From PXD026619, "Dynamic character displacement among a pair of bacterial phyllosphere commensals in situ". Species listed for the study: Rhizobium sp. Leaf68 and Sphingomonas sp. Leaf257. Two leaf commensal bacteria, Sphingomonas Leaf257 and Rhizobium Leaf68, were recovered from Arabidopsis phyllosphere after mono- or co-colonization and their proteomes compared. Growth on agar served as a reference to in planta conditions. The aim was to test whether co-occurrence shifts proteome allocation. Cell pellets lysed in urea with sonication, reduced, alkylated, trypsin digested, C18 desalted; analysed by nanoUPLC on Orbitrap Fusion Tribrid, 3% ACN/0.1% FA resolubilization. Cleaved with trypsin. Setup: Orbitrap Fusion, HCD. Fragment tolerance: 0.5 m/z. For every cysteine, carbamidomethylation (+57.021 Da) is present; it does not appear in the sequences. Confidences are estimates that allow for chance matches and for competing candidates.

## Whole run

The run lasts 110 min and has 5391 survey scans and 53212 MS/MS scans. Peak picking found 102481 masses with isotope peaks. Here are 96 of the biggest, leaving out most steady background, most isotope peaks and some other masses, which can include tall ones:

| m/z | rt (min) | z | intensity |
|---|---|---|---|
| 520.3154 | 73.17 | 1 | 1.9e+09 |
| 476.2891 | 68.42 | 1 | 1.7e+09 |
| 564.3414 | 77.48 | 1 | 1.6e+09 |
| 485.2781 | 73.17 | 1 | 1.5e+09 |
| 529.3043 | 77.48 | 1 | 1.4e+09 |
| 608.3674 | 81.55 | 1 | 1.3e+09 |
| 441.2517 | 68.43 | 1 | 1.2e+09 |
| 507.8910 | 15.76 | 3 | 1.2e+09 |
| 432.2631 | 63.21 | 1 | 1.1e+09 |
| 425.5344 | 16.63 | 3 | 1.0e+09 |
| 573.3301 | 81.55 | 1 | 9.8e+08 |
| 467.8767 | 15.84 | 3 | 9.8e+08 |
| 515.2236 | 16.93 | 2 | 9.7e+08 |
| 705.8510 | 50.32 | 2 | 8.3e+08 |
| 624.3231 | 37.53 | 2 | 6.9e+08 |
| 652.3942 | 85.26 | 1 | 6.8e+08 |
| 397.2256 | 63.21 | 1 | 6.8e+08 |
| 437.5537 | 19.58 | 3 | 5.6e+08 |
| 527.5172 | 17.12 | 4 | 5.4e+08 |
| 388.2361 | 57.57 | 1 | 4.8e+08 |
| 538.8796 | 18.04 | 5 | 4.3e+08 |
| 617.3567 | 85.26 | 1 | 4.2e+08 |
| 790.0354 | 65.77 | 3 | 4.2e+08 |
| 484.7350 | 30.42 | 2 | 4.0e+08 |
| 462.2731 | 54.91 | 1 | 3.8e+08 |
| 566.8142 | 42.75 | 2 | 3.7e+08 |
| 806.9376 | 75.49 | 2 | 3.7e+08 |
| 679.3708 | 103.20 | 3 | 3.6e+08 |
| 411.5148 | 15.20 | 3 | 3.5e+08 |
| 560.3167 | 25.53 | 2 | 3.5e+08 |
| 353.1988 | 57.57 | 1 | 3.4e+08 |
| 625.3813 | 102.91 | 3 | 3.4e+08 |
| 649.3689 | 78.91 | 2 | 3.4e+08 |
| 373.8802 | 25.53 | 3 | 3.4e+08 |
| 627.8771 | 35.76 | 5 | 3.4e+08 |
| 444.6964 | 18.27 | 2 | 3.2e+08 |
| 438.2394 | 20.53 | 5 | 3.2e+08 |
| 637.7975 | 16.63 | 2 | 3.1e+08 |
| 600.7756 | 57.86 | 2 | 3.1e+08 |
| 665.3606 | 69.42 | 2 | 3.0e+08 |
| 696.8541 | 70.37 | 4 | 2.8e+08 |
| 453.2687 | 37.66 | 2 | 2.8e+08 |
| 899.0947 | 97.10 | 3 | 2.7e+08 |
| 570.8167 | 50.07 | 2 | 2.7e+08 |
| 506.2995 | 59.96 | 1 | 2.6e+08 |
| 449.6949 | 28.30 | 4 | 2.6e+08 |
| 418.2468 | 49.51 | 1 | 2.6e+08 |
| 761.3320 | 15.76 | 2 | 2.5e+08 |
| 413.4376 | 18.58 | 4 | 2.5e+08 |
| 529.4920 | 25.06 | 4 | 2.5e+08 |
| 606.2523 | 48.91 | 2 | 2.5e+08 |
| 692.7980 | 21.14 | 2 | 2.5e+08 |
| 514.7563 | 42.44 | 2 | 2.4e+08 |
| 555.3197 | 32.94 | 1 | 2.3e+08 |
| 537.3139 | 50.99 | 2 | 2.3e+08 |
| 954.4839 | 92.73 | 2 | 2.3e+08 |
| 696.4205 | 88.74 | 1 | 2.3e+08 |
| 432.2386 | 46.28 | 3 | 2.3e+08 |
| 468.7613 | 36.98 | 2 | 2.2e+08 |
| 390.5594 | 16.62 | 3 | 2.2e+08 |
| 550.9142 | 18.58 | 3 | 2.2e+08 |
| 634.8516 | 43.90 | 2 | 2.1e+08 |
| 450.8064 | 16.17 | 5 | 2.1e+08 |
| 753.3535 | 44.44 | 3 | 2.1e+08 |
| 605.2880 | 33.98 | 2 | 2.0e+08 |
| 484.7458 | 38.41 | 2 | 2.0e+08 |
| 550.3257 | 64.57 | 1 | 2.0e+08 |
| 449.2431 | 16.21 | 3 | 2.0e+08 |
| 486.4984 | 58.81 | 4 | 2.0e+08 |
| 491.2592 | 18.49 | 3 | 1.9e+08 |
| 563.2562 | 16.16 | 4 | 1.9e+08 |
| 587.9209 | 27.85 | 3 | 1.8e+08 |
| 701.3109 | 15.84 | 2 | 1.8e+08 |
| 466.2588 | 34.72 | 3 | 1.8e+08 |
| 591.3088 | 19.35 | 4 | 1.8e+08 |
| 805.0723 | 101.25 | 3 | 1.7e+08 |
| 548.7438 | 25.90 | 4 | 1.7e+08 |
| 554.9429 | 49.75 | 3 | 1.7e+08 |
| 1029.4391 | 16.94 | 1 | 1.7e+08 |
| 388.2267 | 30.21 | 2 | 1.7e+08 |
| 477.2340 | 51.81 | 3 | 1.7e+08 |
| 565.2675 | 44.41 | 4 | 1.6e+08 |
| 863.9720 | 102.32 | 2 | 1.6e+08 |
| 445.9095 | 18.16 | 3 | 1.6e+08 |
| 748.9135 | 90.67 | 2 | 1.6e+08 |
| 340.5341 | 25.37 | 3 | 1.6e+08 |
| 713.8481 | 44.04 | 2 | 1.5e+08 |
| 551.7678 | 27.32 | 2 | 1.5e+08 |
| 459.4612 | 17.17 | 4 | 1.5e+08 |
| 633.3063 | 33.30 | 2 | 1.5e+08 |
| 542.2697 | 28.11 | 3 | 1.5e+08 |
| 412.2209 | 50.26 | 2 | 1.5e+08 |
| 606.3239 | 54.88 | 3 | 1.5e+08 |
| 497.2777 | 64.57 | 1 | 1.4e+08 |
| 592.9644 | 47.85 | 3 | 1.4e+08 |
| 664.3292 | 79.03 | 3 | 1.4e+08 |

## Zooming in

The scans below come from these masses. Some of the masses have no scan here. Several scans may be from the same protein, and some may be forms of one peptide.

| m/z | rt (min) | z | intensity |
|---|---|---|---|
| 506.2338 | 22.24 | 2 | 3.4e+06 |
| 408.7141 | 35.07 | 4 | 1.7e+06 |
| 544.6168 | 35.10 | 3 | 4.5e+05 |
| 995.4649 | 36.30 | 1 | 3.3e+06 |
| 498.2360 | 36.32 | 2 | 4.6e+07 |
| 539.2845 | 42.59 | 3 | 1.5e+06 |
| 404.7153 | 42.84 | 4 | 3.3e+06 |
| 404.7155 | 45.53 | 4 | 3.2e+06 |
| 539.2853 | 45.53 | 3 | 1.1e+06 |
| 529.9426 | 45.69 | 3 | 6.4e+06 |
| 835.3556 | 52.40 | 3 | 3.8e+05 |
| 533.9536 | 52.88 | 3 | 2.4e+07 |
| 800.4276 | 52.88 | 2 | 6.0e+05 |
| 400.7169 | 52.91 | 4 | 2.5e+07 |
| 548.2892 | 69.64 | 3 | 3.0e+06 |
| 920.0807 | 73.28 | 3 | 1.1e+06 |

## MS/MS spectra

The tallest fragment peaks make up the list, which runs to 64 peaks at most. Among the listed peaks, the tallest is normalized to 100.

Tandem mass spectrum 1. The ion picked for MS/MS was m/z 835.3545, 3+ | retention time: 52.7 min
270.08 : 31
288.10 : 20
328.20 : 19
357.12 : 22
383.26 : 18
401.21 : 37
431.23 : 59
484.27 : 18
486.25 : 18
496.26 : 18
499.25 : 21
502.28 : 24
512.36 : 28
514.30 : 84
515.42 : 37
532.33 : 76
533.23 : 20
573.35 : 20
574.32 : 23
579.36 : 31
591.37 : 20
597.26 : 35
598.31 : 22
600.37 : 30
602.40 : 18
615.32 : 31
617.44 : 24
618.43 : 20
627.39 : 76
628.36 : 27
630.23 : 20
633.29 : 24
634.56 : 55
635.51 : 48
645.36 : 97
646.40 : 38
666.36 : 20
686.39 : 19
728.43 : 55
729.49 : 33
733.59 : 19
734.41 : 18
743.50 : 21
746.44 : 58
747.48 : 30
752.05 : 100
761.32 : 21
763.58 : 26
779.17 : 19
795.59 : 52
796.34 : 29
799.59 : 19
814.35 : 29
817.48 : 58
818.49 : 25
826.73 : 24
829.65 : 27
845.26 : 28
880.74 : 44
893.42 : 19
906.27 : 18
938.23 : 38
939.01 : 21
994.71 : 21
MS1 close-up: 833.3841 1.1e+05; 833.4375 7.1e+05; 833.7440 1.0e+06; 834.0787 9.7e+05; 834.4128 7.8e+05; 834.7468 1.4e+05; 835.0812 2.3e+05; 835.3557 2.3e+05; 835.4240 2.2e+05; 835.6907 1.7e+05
Plausible peptides: {"GPDSCIDAVGCEAAAHGAADAVM(ox)DK": "almost certain, 99%"}
Protein: Glutathione-dependent formaldehyde dehydrogenase (HKX05_19815, A0A7Y7QYK4, Sphingomonas sanguinis)
Ions assigned:
270.08	b3
357.12	b4
383.26	y7²⁺
499.25	b5-H2O
579.36	y5
630.23	b6
795.59	y16²⁺
829.65	precursor-H2O³⁺
845.26	y17²⁺
880.74	y18²⁺
893.42	y9
906.27	b19²⁺
938.23	y19²⁺
994.71	y20²⁺

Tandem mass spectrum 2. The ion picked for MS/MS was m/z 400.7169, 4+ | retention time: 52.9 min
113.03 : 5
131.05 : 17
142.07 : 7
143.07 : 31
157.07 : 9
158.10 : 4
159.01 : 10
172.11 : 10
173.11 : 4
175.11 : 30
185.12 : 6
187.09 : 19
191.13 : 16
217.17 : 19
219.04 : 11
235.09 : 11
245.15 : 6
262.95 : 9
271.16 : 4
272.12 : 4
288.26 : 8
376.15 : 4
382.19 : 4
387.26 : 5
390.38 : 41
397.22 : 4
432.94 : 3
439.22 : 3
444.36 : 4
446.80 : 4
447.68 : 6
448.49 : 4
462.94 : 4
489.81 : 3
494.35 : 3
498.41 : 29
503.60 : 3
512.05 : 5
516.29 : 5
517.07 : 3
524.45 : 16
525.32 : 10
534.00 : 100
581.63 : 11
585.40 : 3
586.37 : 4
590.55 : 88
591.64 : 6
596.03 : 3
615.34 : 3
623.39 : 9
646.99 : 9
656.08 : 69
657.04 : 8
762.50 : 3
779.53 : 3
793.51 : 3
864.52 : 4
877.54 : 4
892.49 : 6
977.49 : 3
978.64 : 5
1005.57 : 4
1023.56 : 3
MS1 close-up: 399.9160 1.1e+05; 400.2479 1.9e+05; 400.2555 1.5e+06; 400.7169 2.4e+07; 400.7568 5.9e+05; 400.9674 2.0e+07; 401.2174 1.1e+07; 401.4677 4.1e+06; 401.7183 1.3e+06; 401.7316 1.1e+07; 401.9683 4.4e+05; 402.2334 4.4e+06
Plausible peptides: {"ASMMLATDRVHVLR": "almost certain, 99%"}
Protein: Glutathione-dependent formaldehyde dehydrogenase (HKX05_19815, A0A7Y7QYK4, Sphingomonas sanguinis)
Ions assigned:
131.05	a2
157.07	y1-H2O
159.01	b2
175.11	y1
262.95	y4²⁺
271.16	y2-NH3
272.12	b3-H2O
288.26	y2
387.26	y3
390.38	y6²⁺
447.68	y7²⁺
498.41	y8²⁺
516.29	b5-H2O
524.45	y4
534.00	y9²⁺
581.63	y10-H2O²⁺
590.55	y10²⁺
623.39	y5
646.99	y11-H2O²⁺
656.08	y11²⁺
762.50	y6-NH3
779.53	y6
977.49	b9

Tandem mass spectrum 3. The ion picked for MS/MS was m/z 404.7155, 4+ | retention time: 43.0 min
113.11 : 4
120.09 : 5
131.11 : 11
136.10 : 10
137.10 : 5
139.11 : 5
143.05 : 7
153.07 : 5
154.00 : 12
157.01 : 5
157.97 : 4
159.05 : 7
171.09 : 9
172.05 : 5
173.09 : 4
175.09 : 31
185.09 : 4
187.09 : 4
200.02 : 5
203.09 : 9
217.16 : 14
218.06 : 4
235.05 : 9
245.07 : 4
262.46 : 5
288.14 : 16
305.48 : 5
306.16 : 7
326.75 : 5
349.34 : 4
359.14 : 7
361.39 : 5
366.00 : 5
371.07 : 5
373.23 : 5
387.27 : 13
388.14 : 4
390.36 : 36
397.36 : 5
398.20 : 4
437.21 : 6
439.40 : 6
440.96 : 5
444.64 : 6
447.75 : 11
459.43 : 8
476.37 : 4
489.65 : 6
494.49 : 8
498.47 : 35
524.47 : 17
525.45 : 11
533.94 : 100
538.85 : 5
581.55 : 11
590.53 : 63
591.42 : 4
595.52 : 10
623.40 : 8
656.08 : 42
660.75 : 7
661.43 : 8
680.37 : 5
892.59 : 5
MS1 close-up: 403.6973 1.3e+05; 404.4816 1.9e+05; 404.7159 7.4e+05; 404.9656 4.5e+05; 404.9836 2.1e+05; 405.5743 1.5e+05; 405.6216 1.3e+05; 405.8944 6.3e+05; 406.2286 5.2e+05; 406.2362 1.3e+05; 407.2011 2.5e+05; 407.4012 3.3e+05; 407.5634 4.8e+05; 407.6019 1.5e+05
Against scan 2, this peptide measures about 15.99 Da heavier. The peaks in common include that scan's y4, y5, y6²⁺, y7²⁺, y8²⁺, y9²⁺, y10²⁺ and y11²⁺.
Plausible peptides: {"ASM(ox)MLATDRVHVLR": "highly likely, 90%", "ASMM(ox)LATDRVHVLR": "less likely, 5%"}
Too few site-determining ions to place the modification firmly.
Protein: Glutathione-dependent formaldehyde dehydrogenase (HKX05_19815, A0A7Y7QYK4, Sphingomonas sanguinis)
Ions assigned under the best match:
131.11	a2
159.05	b2
175.09	y1
288.14	y2 or b3-H2O
306.16	b3
387.27	y3
388.14	y3 iso1
390.36	y6²⁺
437.21	b4
447.75	y7²⁺
498.47	y8²⁺
524.47	y4
533.94	y9²⁺
581.55	y10-H2O²⁺
590.53	y10²⁺
623.40	y5
656.08	y11²⁺

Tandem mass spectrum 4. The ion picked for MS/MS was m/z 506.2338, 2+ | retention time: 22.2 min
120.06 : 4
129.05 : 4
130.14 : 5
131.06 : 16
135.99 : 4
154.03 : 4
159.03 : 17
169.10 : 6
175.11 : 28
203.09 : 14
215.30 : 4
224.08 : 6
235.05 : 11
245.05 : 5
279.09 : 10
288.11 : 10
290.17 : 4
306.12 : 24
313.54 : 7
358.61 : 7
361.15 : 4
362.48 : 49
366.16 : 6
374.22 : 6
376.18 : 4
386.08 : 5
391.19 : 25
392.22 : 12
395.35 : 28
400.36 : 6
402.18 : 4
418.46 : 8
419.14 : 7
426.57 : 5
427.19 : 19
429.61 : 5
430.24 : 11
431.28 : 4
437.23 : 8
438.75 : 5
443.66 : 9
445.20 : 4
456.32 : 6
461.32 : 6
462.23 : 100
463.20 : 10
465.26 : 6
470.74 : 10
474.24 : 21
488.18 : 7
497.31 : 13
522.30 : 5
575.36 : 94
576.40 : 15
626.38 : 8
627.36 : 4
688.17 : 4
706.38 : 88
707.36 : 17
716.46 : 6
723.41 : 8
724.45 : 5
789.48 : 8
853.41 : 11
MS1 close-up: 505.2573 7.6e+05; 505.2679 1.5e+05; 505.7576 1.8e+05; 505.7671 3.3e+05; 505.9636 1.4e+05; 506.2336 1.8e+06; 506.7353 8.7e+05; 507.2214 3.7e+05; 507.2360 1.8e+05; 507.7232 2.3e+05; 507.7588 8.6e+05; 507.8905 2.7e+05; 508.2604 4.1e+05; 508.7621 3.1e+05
Compared with scan 3, the neutral mass is about 604.38 Da lighter. The peaks in common include scan 3's b2, b3, b4 and y1.
Plausible peptides: {"ASM(ox)MLATDR": "almost certain, 99%"}
Protein: Glutathione-dependent formaldehyde dehydrogenase (HKX05_19815, A0A7Y7QYK4, Sphingomonas sanguinis)
Ions assigned:
131.06	a2
159.03	b2
175.11	y1
288.11	b3-H2O
290.17	y2
306.12	b3
374.22	y3-NH3
391.19	y3
419.14	b4-H2O
427.19	y7²⁺
437.23	b4
445.20	y4-NH3
462.23	y4
463.20	y4 iso1
470.74	y8²⁺
497.31	precursor-H2O²⁺
575.36	y5
576.40	y5 iso1
706.38	y6
707.36	y6 iso1
853.41	y7

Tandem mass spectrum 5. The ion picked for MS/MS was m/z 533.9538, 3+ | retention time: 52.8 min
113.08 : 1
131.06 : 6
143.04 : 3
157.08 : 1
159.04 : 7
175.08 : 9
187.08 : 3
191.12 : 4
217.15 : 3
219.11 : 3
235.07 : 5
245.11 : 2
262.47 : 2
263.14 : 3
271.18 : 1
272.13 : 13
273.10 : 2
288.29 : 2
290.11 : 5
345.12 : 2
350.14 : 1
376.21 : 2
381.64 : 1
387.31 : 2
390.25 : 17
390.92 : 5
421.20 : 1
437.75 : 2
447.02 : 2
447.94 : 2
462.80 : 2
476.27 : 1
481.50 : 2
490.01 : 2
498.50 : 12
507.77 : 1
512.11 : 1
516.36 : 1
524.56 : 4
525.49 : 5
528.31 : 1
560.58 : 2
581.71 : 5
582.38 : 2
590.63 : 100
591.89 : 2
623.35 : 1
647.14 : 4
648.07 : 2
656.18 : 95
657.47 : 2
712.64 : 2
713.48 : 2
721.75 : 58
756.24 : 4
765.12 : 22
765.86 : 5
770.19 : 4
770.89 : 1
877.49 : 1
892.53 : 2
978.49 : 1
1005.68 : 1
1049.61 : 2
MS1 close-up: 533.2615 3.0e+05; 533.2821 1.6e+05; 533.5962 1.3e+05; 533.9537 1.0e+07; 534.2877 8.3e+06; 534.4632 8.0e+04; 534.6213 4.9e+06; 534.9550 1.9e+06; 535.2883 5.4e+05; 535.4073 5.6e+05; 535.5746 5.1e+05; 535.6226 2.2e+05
The same neutral mass as scan 2, in a different charge state and at about the same time. The peaks in common include scan 2's b2, y1, y3, y6²⁺, y8²⁺, y10²⁺ and y11²⁺.
Plausible peptides: {"ASMMLATDRVHVLR": "almost certain, 99%"}
Protein: Glutathione-dependent formaldehyde dehydrogenase (HKX05_19815, A0A7Y7QYK4, Sphingomonas sanguinis)
Ions assigned:
131.06	a2
159.04	b2
175.08	y1
272.13	b3-H2O
290.11	b3
387.31	y3
390.25	y6²⁺
481.50	y12³⁺
498.50	y8²⁺
590.63	y10²⁺
656.18	y11²⁺
721.75	y12²⁺
765.12	y13²⁺

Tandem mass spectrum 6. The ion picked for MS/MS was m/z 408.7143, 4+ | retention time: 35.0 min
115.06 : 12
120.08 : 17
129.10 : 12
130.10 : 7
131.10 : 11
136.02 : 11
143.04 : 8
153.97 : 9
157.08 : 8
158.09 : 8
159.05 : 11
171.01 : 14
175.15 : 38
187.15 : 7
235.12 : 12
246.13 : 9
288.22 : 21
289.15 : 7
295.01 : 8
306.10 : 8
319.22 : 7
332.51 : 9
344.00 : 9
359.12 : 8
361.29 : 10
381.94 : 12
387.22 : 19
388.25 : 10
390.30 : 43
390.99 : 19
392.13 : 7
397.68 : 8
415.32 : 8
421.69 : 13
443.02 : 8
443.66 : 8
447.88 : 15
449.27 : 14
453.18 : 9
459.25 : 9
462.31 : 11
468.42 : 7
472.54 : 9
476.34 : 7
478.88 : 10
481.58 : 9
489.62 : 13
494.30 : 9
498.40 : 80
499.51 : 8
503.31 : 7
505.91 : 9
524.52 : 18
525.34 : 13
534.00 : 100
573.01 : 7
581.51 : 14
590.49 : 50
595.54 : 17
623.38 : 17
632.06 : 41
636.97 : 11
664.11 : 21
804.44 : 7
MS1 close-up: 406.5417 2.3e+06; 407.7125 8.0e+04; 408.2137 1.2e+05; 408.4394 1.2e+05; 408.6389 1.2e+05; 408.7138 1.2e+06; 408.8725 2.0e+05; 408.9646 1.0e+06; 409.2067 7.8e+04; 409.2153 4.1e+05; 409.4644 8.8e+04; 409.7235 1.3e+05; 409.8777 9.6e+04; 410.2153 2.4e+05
Against scan 3, this peptide measures about 16.00 Da heavier. The peaks in common include scan 3's y1, y3, y5, y6²⁺, y7²⁺, y8²⁺, y9²⁺ and y10²⁺. Shifted by that mass: that scan's b4 to 453.18.
Plausible peptides: {"ASM(ox)M(ox)LATDRVHVLR": "almost certain, 99%"}
Protein: Glutathione-dependent formaldehyde dehydrogenase (HKX05_19815, A0A7Y7QYK4, Sphingomonas sanguinis)
Ions assigned:
131.10	a2
157.08	y1-H2O
159.05	b2
175.15	y1
288.22	y2
306.10	b3
387.22	y3
390.30	y6²⁺
447.88	y7²⁺
453.18	b4
498.40	y8²⁺
534.00	y9²⁺
590.49	y10²⁺
623.38	y5
664.11	y11²⁺ or b12-H2O²⁺

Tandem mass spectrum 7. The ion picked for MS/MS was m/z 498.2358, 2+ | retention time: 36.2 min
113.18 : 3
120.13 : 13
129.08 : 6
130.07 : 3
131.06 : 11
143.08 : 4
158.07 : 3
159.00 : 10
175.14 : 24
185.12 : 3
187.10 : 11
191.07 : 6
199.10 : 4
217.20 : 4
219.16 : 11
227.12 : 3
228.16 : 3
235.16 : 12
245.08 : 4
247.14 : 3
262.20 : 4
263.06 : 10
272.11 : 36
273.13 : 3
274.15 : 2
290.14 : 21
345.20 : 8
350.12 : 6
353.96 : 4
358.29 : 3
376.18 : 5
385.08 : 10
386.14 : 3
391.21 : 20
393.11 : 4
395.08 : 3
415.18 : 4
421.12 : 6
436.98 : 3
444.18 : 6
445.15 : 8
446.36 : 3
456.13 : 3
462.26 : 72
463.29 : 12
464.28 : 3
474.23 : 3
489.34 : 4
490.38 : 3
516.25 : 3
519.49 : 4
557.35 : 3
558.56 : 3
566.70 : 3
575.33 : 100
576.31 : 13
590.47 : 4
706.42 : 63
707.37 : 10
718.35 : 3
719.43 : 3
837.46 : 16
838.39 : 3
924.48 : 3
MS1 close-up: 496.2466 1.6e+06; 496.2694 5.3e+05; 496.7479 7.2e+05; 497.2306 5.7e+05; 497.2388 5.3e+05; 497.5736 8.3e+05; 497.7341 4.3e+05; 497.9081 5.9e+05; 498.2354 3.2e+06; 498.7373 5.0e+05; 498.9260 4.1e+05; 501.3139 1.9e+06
Against scan 4, this peptide measures about 16.00 Da lighter. Shared peaks include scan 4's b2, y1, y3, y4, y5 and y6. Moved by the same mass: that scan's b4 to 421.12, y7 to 837.46.
Plausible peptides: {"ASMMLATDR": "almost certain, 99%"}
Protein: Glutathione-dependent formaldehyde dehydrogenase (HKX05_19815, A0A7Y7QYK4, Sphingomonas sanguinis)
Ions assigned:
131.06	a2
158.07	y1-NH3
159.00	b2
175.14	y1
262.20	a3
272.11	b3-H2O
290.14	b3 or y2
391.21	y3
421.12	b4
444.18	y4-H2O
462.26	y4
463.29	y4 iso1
516.25	b5-H2O
557.35	y5-H2O
575.33	y5
576.31	y5 iso1
706.42	y6
707.37	y6 iso1
837.46	y7
838.39	y7 iso1
924.48	y8

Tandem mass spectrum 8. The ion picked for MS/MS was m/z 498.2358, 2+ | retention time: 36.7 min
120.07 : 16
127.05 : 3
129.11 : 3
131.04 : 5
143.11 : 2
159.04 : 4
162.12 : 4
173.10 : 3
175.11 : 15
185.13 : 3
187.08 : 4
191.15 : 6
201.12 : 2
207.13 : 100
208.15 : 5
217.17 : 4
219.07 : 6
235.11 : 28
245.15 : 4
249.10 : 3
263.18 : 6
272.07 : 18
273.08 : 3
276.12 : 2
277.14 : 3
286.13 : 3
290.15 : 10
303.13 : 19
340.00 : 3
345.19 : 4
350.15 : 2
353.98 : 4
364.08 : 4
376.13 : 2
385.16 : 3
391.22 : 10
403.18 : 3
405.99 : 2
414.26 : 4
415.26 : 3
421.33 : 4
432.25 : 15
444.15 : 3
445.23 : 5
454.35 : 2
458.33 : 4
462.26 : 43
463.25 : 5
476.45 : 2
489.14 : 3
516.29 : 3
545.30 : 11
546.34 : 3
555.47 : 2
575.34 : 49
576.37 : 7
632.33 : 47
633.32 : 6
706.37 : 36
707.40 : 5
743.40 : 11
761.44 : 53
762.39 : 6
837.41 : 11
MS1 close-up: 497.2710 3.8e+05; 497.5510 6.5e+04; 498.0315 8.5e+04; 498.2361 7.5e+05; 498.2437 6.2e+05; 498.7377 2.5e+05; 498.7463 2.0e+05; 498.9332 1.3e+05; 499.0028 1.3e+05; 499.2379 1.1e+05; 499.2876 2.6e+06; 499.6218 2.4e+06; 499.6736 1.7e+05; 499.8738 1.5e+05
Same precursor as scan 7 and at about the same time. Recurring here: that scan's b2, b4, y1, y3, y4, y5, y6 and y7.
Plausible peptides: {"ASMMLATDR": "almost certain, 99%"}
Protein: Glutathione-dependent formaldehyde dehydrogenase (HKX05_19815, A0A7Y7QYK4, Sphingomonas sanguinis)
Ions assigned:
131.04	a2
159.04	b2
175.11	y1
272.07	b3-H2O or y2-H2O
290.15	b3 or y2
391.22	y3
403.18	b4-H2O
421.33	b4
444.15	y4-H2O
445.23	y4-NH3
462.26	y4
463.25	y4 iso1
516.29	b5-H2O
575.34	y5
576.37	y5 iso1
706.37	y6
707.40	y6 iso1
837.41	y7

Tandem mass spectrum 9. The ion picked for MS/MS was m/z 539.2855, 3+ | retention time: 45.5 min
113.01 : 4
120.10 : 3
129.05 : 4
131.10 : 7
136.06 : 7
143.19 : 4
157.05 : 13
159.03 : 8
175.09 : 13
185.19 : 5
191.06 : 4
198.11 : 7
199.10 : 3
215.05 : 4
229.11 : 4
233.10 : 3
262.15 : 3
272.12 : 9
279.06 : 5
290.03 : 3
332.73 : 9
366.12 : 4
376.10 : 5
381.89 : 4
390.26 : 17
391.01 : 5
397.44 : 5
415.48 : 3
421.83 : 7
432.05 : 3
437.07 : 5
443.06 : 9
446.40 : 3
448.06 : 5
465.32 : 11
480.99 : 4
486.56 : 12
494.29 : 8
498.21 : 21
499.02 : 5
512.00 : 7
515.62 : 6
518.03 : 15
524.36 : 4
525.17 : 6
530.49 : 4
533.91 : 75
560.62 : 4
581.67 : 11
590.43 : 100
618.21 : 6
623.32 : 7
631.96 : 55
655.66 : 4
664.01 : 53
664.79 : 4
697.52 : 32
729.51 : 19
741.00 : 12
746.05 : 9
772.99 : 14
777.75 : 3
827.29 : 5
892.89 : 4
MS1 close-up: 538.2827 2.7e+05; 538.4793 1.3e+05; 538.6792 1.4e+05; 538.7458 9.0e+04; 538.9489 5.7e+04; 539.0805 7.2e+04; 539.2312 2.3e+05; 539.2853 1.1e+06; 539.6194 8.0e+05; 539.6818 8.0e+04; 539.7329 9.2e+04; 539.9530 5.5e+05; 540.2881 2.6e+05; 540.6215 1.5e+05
Same neutral mass as scan 3, in a different charge state, but 3 min later. A modification may sit on another residue here, which would move the fragments between the two sites. Shared peaks include scan 3's b4, y1, y4, y5, y6²⁺, y8²⁺, y9²⁺ and y10²⁺.
Plausible peptides: {"ASMM(ox)LATDRVHVLR": "almost certain, 99%"}
Protein: Glutathione-dependent formaldehyde dehydrogenase (HKX05_19815, A0A7Y7QYK4, Sphingomonas sanguinis)
Ions assigned:
131.10	a2
157.05	y1-H2O
159.03	b2
175.09	y1
262.15	a3
272.12	b3-H2O
290.03	b3
332.73	y8³⁺
390.26	y6²⁺
437.07	b4
443.06	y11³⁺
486.56	y12³⁺
498.21	y8²⁺
524.36	y4
533.91	y9²⁺
590.43	y10²⁺
623.32	y5
664.01	y11²⁺
729.51	y12²⁺
772.99	y13²⁺

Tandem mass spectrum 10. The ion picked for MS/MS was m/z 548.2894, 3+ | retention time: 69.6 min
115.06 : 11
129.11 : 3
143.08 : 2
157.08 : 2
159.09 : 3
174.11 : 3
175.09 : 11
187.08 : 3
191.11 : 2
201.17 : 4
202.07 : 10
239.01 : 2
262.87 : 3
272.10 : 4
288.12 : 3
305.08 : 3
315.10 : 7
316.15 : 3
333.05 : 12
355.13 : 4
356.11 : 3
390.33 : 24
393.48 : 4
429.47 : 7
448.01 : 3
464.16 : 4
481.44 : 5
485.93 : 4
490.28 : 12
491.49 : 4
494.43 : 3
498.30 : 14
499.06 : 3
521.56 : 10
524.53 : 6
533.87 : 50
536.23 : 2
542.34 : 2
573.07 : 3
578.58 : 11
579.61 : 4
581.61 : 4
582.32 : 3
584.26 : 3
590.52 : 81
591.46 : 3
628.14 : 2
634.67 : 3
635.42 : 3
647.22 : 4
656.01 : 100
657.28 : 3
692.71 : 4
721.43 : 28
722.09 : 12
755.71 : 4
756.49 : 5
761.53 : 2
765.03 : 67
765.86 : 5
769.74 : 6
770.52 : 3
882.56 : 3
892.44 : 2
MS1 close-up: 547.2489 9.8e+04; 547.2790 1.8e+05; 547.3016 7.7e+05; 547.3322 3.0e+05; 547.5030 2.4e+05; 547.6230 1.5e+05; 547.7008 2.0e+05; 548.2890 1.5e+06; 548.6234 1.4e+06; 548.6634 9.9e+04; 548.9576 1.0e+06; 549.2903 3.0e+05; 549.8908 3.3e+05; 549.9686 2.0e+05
Compared with scan 5, this peptide measures about 43.01 Da heavier. Shared peaks include scan 5's y1, y6²⁺, y8²⁺, y10²⁺, y11²⁺, y12²⁺ and y13²⁺. Moved by the same mass: scan 5's b2 to 202.07, b3 to 333.05.
Plausible peptides: {"(carb)-ASMMLATDRVHVLR": "highly likely, 85%"}
Protein: Glutathione-dependent formaldehyde dehydrogenase (HKX05_19815, A0A7Y7QYK4, Sphingomonas sanguinis)
Ions assigned:
115.06	b1
157.08	y1-H2O
174.11	a2
175.09	y1
202.07	b2
288.12	y2
305.08	a3
315.10	b3-H2O
333.05	b3
390.33	y6²⁺
464.16	b4
498.30	y8²⁺
533.87	y9²⁺
590.52	y10²⁺
656.01	y11²⁺
721.43	y12²⁺
761.53	y6-H2O
765.03	y13²⁺

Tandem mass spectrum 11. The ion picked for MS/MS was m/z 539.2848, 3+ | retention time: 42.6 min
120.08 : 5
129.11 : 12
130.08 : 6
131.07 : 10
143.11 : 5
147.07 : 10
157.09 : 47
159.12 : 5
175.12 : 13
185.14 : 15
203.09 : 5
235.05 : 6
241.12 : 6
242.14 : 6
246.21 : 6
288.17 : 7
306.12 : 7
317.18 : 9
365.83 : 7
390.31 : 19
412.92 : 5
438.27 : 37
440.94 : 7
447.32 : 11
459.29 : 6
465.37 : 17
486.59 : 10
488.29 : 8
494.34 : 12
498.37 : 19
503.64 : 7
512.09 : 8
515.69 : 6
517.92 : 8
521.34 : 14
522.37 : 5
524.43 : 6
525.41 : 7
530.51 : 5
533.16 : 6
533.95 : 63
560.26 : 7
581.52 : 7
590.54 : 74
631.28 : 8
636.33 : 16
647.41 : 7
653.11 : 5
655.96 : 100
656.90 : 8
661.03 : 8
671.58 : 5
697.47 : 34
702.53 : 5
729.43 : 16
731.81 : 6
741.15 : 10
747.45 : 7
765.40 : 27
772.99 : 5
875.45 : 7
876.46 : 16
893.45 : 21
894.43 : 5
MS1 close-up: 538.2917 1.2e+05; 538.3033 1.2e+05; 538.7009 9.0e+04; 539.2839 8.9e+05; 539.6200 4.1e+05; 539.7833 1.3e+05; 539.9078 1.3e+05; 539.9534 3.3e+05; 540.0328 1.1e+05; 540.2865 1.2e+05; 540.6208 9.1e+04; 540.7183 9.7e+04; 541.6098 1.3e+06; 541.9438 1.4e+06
The same neutral mass as scan 3, in a different charge state and at about the same time. Shared peaks include that scan's b3, y1, y4, y6²⁺, y8²⁺, y9²⁺, y10²⁺ and y11²⁺.
Plausible peptides: {"ASM(ox)MLATDRVHVLR": "almost certain, 98%"}
Protein: Glutathione-dependent formaldehyde dehydrogenase (HKX05_19815, A0A7Y7QYK4, Sphingomonas sanguinis)
Ions assigned:
131.07	a2
157.09	y1-H2O
159.12	b2
175.12	y1
306.12	b3
390.31	y6²⁺
498.37	y8²⁺
524.43	y4
533.95	y9²⁺
590.54	y10²⁺
655.96	y11²⁺
729.43	y12²⁺
772.99	y13²⁺

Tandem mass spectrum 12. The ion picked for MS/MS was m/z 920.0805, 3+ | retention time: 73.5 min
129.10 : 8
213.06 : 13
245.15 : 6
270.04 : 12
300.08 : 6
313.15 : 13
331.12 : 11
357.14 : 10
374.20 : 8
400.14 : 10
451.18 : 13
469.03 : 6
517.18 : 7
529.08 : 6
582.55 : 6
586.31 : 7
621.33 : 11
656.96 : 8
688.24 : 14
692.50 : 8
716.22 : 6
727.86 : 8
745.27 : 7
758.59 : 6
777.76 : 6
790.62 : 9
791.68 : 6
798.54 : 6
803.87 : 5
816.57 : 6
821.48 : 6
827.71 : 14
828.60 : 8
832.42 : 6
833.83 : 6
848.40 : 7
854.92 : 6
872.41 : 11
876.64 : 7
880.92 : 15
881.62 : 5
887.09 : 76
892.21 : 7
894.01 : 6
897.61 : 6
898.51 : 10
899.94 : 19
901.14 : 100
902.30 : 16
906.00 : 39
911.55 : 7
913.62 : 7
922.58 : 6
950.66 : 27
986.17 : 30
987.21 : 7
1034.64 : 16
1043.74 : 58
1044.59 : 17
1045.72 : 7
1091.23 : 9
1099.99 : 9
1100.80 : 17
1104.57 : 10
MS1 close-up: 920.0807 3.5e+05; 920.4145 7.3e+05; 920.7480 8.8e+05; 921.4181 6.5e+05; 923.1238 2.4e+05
Plausible peptides: {"(carb)-GPDSCIDAVGCEAAAHGAADAVMDKVK": "about even, 55%"}
Protein: Glutathione-dependent formaldehyde dehydrogenase (HKX05_19815, A0A7Y7QYK4, Sphingomonas sanguinis), if the peptide is right
Ions assigned:
129.10	y1-H2O
245.15	y4²⁺
313.15	b3
357.14	y3-NH3
374.20	y3
400.14	b4
621.33	y12²⁺
656.96	y13²⁺
688.24	b13²⁺
692.50	y14²⁺
790.62	y7
827.71	b16²⁺
872.41	y17²⁺
887.09	y26³⁺
901.14	y18²⁺
950.66	y19²⁺
986.17	y20²⁺
1034.64	y21-H2O²⁺
1043.74	y21²⁺
1091.23	y22-H2O²⁺
1099.99	y22²⁺
1104.57	y11

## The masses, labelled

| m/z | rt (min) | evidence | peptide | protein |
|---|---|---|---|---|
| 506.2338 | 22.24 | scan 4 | ASM(ox)MLATDR | Glutathione-dependent formaldehyde dehydrogenase (A0A7Y7QYK4) |
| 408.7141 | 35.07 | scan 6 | ASM(ox)M(ox)LATDRVHVLR | Glutathione-dependent formaldehyde dehydrogenase (A0A7Y7QYK4) |
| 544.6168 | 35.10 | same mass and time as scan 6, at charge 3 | ASM(ox)M(ox)LATDRVHVLR | Glutathione-dependent formaldehyde dehydrogenase (A0A7Y7QYK4) |
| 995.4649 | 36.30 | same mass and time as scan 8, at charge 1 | ASMMLATDR | Glutathione-dependent formaldehyde dehydrogenase (A0A7Y7QYK4) |
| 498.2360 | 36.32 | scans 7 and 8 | ASMMLATDR | Glutathione-dependent formaldehyde dehydrogenase (A0A7Y7QYK4) |
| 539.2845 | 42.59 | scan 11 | ASM(ox)MLATDRVHVLR | Glutathione-dependent formaldehyde dehydrogenase (A0A7Y7QYK4) |
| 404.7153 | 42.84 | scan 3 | ASM(ox)MLATDRVHVLR (site uncertain) | Glutathione-dependent formaldehyde dehydrogenase (A0A7Y7QYK4) |
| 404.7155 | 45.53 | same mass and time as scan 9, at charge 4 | ASMM(ox)LATDRVHVLR | Glutathione-dependent formaldehyde dehydrogenase (A0A7Y7QYK4) |
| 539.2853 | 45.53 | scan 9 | ASMM(ox)LATDRVHVLR | Glutathione-dependent formaldehyde dehydrogenase (A0A7Y7QYK4) |
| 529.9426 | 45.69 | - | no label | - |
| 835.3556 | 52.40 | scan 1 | GPDSCIDAVGCEAAAHGAADAVM(ox)DK | Glutathione-dependent formaldehyde dehydrogenase (A0A7Y7QYK4) |
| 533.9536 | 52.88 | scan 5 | ASMMLATDRVHVLR | Glutathione-dependent formaldehyde dehydrogenase (A0A7Y7QYK4) |
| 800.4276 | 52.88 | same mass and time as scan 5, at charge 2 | ASMMLATDRVHVLR | Glutathione-dependent formaldehyde dehydrogenase (A0A7Y7QYK4) |
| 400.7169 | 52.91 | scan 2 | ASMMLATDRVHVLR | Glutathione-dependent formaldehyde dehydrogenase (A0A7Y7QYK4) |
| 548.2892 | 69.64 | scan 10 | (carb)-ASMMLATDRVHVLR | Glutathione-dependent formaldehyde dehydrogenase (A0A7Y7QYK4) |
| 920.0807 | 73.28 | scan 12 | (carb)-GPDSCIDAVGCEAAAHGAADAVMDKVK (uncertain) | Glutathione-dependent formaldehyde dehydrogenase (A0A7Y7QYK4), if the peptide is right |

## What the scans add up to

- Scans 1, 2, 3, 4, 5, 6, 7, 8, 9, 10 and 11: 3 peptides of Glutathione-dependent formaldehyde dehydrogenase (HKX05_19815, A0A7Y7QYK4, Sphingomonas sanguinis). These scans cover residues 253-277 and 280-293 of its 391 residues. Scan 12 may belong here too.